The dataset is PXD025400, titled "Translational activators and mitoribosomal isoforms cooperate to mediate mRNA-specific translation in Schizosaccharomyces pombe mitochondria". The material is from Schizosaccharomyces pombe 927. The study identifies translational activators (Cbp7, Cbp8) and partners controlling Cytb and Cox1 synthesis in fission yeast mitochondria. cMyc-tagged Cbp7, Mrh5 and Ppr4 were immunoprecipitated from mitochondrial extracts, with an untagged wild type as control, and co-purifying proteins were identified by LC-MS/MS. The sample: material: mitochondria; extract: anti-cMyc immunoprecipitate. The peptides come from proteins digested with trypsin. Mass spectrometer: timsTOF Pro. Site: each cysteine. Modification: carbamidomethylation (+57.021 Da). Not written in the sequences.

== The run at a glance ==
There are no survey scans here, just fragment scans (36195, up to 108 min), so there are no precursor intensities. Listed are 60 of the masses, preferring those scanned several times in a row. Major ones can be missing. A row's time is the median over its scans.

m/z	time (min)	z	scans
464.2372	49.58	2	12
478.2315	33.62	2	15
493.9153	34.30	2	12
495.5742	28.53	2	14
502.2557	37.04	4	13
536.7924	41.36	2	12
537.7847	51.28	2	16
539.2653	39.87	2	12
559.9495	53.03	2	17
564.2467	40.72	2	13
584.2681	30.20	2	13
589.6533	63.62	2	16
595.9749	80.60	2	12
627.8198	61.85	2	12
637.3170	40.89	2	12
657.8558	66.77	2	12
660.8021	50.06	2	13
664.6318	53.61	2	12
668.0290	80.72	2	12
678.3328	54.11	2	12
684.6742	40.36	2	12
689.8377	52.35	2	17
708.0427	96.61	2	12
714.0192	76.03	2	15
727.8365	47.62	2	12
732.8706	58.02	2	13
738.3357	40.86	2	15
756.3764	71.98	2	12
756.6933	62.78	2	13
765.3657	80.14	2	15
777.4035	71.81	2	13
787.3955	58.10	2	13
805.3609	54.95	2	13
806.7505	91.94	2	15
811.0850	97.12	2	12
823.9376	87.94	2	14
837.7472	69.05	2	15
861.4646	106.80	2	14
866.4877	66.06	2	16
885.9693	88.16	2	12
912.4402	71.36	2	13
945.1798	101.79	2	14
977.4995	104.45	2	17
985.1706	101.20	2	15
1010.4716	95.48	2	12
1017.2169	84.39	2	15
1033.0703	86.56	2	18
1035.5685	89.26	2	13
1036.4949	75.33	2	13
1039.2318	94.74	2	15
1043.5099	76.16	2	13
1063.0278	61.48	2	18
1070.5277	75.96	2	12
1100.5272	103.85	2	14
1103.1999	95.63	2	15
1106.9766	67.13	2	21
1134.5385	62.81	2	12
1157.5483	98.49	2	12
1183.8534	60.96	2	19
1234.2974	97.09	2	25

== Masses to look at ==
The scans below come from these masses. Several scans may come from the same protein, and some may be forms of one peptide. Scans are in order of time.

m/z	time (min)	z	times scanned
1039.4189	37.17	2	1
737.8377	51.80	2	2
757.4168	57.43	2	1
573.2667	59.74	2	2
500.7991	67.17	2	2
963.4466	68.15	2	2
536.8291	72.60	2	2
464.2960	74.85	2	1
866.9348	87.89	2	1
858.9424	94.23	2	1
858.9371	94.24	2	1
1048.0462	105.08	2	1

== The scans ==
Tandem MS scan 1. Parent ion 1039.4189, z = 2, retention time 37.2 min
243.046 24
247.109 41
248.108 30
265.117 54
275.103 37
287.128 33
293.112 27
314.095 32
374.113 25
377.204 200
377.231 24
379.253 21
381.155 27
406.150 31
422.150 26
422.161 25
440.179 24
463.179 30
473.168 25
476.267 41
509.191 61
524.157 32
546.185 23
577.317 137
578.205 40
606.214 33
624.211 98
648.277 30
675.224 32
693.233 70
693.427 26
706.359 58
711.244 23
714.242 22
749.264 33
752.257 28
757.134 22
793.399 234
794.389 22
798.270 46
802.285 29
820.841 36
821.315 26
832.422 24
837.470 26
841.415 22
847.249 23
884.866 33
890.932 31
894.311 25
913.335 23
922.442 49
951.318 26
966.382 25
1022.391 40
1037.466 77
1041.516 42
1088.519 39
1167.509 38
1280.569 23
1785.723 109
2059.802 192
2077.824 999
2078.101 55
Peptide matches:
* EYESDSSNEDESETVTEK: 0.99
Assignments:
mz,ion
377.204,y3
476.267,y4
577.317,y5
706.359,y6
793.399,y7
922.442,y8
1037.466,y9
1280.569,y11
1785.723,y16
293.112,b2
422.161,b3
509.191,b4
624.211,b5
711.244,b6
798.270,b7
966.382,y17-NH3^2+
275.103,b2-H2O
606.214,b5-H2O
693.233,b6-H2O
894.311,b8-H2O
265.117,a2
2077.824,precursor

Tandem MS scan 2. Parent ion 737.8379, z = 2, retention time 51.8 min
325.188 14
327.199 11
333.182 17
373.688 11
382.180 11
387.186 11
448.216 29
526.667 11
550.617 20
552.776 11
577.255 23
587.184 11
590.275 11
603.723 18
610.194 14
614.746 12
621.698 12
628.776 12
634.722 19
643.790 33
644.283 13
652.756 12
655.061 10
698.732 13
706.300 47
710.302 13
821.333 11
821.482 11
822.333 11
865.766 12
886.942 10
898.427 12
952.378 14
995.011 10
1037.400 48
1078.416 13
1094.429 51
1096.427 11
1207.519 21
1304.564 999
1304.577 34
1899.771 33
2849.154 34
Peptide matches:
* GLPLGSEDEEDASR: 0.99
Assignments:
mz,ion
333.182,y3
448.216,y4
577.255,y5
706.300,y6
821.333,y7
1037.400,y9
1094.429,y10
1207.519,y11
1304.564,y12
898.427,b9
643.790,y12-H2O^2+
644.283,y12-NH3^2+
387.186,int(LGSE)
822.333,y7 iso1

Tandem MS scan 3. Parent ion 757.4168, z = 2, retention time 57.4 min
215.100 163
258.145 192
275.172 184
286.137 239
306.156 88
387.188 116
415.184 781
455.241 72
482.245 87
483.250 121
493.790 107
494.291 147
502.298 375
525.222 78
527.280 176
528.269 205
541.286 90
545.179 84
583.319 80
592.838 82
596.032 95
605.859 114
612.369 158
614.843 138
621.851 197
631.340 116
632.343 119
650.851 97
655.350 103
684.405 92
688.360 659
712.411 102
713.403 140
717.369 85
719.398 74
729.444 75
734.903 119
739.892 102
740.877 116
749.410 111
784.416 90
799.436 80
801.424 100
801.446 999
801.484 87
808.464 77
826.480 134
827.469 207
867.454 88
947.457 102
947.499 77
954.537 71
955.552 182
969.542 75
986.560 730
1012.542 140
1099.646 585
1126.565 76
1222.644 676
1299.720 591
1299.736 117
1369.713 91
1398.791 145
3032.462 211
Peptide matches:
* LGDIKINEEVQQK: 0.45
* none of these: 0.55
Assignments:
mz,ion
275.172,y2
502.298,y4
631.340,y5
614.843,y10^2+
286.137,b3
1012.542,b9
1222.644,b11-NH3
258.145,a3

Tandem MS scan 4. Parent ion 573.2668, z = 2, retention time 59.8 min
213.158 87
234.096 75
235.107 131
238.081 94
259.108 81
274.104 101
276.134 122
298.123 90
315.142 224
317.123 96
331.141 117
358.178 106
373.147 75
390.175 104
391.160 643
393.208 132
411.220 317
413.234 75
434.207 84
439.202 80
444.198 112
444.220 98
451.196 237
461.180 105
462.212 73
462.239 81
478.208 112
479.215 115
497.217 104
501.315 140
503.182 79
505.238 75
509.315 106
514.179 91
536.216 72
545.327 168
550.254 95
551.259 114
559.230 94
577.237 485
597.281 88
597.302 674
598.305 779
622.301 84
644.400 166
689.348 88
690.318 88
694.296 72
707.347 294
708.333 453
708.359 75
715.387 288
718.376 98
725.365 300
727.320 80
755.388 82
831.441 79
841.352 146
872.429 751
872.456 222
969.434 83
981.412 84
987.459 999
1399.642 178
Peptide matches:
* SADFQWYTK: 0.99
Assignments:
mz,ion
411.220,y3
597.302,y4
725.365,y5
872.429,y6
987.459,y7
274.104,b3
393.208,y3-H2O
707.347,y5-H2O
708.333,y5-NH3
969.434,y7-H2O
981.412,b8-H2O
391.160,int(DFQ)
451.196,int(WYT)
462.212,int(FQW)
478.208,int(QWY)
577.237,int(DFQW)

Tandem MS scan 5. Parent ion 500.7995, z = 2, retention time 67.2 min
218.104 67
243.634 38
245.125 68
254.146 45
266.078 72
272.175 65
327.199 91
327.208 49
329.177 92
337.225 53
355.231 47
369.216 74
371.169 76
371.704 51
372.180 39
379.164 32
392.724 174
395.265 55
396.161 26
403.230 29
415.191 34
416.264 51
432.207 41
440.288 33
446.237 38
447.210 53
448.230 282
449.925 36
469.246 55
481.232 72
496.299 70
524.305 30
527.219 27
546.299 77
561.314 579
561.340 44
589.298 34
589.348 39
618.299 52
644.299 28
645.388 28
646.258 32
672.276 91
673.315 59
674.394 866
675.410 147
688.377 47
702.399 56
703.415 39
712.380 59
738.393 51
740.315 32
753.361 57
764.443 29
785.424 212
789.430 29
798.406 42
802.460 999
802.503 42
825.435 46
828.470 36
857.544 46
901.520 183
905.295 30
Peptide matches:
* VVQLIWSR: 0.99
Assignments:
mz,ion
448.230,y3
561.314,y4
674.394,y5
802.460,y6
901.520,y7
327.199,b3
440.288,b4
245.125,y2-NH3
785.424,y6-NH3
392.724,y6-H2O^2+
355.231,int(QLI)

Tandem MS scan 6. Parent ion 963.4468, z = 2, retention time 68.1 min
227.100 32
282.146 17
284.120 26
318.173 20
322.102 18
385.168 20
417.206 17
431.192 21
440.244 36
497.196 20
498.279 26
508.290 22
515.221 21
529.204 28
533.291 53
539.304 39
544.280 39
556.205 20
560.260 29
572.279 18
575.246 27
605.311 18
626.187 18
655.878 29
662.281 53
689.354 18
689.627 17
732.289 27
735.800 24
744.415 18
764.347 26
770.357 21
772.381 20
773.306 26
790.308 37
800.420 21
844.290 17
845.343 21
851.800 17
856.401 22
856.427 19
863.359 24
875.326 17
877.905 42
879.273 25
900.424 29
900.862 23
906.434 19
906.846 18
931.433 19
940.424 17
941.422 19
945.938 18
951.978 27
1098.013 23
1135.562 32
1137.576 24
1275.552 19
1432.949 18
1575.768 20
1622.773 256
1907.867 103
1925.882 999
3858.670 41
Peptide matches:
* DTSPNFEATYNFVQHR: 0.90
Assignments:
mz,ion
440.244,y3
539.304,y4
800.420,y6
1135.562,y9
1622.773,y13
662.281,b6
497.196,b5-H2O
773.306,b7-H2O
845.343,b8-NH3
1925.882,precursor

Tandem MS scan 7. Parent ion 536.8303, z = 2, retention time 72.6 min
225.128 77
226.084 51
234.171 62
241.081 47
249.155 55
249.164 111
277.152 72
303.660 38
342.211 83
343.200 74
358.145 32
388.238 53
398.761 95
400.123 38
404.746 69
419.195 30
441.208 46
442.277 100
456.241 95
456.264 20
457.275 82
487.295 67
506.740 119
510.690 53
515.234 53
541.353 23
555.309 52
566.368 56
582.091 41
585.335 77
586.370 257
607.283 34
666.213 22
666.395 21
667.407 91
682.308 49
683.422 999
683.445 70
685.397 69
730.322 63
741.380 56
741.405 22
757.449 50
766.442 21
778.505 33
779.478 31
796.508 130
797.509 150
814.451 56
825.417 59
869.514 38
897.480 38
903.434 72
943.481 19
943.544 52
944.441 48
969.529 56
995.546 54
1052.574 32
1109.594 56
Peptide matches:
* YLLPVVVNR: 0.99
Assignments:
mz,ion
388.238,y3
683.422,y6
342.211,y6^2+
796.508,y7
398.761,y7^2+
277.152,b2
487.295,b4
586.370,b5
666.395,y6-NH3
779.478,y7-NH3
667.407,b6-H2O
249.155,a2

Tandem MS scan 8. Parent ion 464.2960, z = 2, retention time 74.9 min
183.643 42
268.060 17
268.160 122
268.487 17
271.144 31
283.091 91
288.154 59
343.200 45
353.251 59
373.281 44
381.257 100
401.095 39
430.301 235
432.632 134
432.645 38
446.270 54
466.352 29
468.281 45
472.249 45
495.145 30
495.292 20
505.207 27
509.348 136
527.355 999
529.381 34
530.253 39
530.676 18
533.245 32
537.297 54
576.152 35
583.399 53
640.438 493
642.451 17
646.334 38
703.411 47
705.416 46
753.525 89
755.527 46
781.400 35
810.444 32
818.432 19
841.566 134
Peptide matches:
* SSLLPGILK: 0.99
Assignments:
mz,ion
373.281,y3
430.301,y4
527.355,y5
640.438,y6
753.525,y7
288.154,b3
537.297,b6-H2O

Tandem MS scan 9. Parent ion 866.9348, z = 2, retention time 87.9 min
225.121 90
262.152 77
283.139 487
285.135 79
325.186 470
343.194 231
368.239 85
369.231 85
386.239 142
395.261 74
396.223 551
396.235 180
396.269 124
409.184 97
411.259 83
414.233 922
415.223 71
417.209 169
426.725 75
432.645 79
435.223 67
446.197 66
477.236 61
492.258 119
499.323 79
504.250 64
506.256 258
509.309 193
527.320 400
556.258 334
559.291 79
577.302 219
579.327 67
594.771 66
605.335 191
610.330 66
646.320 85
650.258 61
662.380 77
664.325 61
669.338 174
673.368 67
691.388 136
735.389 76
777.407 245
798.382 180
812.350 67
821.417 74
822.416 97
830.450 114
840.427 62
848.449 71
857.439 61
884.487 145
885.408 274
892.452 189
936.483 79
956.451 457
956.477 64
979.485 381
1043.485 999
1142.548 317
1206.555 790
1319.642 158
Peptide matches:
* AAISAIYSASELFM(ox)SR: 0.99
Assignments:
mz,ion
262.152,y2
409.184,y3
556.258,y4
669.338,y5
798.382,y6
885.408,y7
956.451,y8
1043.485,y9
1206.555,y10
1319.642,y11
343.194,b4
414.233,b5
527.320,b6
777.407,b8
848.449,b9
492.258,y4-CH4SO
821.417,y7-CH4SO
892.452,y8-CH4SO
979.485,y9-CH4SO
1142.548,y10-CH4SO
594.771,y10-H2O^2+
822.416,y15-H2O^2+
325.186,b4-H2O
396.223,b5-H2O
509.309,b6-H2O
830.450,b9-H2O
386.239,a5
499.323,a6
435.223,int(SAIY)
477.236,int(SELF)

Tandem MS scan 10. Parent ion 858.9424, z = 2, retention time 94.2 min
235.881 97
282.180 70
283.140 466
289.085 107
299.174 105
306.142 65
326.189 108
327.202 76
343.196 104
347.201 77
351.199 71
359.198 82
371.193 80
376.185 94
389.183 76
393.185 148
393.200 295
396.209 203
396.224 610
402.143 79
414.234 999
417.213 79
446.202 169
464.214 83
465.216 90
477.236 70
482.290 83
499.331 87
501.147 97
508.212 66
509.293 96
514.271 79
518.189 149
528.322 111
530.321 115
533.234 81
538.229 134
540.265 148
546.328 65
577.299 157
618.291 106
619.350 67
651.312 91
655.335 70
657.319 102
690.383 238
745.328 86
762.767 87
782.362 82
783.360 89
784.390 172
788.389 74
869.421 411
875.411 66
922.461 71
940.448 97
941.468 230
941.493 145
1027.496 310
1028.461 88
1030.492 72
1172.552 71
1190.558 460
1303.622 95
Against scan 9, the neutral mass is about 15.98 Da lighter. Shared peaks include that scan's b4 and b5. Moved by the same mass: that scan's y4 to 540.265, y7 to 869.421, y8 to 940.448, y9 to 1027.496, y10 to 1190.558.
Peptide matches:
* AAISAIYSASELFMSR: 0.99
Assignments:
mz,ion
393.185,y3
540.265,y4
869.421,y7
940.448,y8
1027.496,y9
1190.558,y10
1303.622,y11
343.196,b4
414.234,b5
690.383,b7
922.461,y8-H2O
1172.552,y10-H2O
396.224,b5-H2O
477.236,int(SELF)

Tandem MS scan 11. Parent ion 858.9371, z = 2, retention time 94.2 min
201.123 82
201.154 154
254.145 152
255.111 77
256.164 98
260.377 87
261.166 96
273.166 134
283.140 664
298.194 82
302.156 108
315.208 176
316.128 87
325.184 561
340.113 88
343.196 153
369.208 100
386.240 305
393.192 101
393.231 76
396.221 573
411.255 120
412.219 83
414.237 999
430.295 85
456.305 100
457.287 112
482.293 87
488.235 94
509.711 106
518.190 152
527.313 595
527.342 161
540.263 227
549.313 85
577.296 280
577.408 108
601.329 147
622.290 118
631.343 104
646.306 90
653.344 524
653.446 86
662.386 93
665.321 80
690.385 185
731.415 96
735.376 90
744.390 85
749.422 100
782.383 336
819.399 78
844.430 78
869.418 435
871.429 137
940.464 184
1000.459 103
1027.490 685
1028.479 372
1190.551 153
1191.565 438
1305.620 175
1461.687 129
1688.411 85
The same precursor as scan 10 and at about the same time. The peaks in common include scan 10's b5, b7, y3, y4, y7, y8, y9 and y10.
Peptide matches:
* AAISAIYSASELFMSR: 0.99
Assignments:
mz,ion
393.192,y3
540.263,y4
653.344,y5
782.383,y6
869.418,y7
940.464,y8
1027.490,y9
1190.551,y10
1461.687,y13
256.164,b3
343.196,b4
414.237,b5
527.313,b6
690.385,b7
325.184,b4-H2O
396.221,b5-H2O
386.240,a5
662.386,a7
201.123,int(IS)

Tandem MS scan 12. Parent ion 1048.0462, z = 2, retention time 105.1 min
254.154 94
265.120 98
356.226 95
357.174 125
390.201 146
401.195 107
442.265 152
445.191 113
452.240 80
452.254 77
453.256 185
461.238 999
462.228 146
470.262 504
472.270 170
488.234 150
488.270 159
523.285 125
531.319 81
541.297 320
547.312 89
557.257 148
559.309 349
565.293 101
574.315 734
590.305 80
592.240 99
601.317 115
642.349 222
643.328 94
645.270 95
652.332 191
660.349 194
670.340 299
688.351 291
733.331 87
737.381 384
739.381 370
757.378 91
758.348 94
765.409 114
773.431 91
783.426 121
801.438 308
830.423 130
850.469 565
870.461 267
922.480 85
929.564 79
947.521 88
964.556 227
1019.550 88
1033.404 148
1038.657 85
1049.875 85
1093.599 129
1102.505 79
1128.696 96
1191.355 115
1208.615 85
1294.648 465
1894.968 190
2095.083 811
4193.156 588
Peptide matches:
* SLSSLAELSDEILYLAQDK: 0.99
Assignments:
mz,ion
390.201,y3
461.238,y4
574.315,y5
737.381,y6
850.469,y7
1294.648,y11
1894.968,y17
488.270,b5
559.309,b6
688.351,b7
801.438,b8
357.174,b4-H2O
470.262,b5-H2O
541.297,b6-H2O
670.340,b7-H2O
783.426,b8-H2O
870.461,b9-H2O
2095.083,precursor
445.191,int(ELSD)

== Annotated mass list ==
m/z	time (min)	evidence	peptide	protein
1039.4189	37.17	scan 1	EYESDSSNEDESETVTEK	vps35
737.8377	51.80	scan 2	GLPLGSEDEEDASR	vps35
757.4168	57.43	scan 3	LGDIKINEEVQQK (only a guess)	vps35, if the peptide is right
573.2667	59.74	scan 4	SADFQWYTK	coq9
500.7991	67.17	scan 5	VVQLIWSR	coq9
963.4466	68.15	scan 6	DTSPNFEATYNFVQHR	coq9
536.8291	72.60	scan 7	YLLPVVVNR	vps35
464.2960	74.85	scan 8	SSLLPGILK	frs1
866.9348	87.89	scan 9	AAISAIYSASELFM(ox)SR	coq9
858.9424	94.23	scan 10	AAISAIYSASELFMSR	coq9
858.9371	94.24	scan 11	AAISAIYSASELFMSR	coq9
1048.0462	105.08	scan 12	SLSSLAELSDEILYLAQDK	coq9

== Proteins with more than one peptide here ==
- Scans 1, 2 and 7: 3 peptides of Vacuolar protein sorting-associated protein 35 (vps35, O74552). These scans cover residues 160-173, 313-330 and 554-562 of its 836 residues. Scan 3 may belong here too.
- Scans 4, 5, 6, 9, 10, 11 and 12: 5 peptides of Ubiquinone biosynthesis protein coq9, mitochondrial (coq9, O13850). These scans cover residues 122-129, 156-183 and 185-216 of its 250 residues.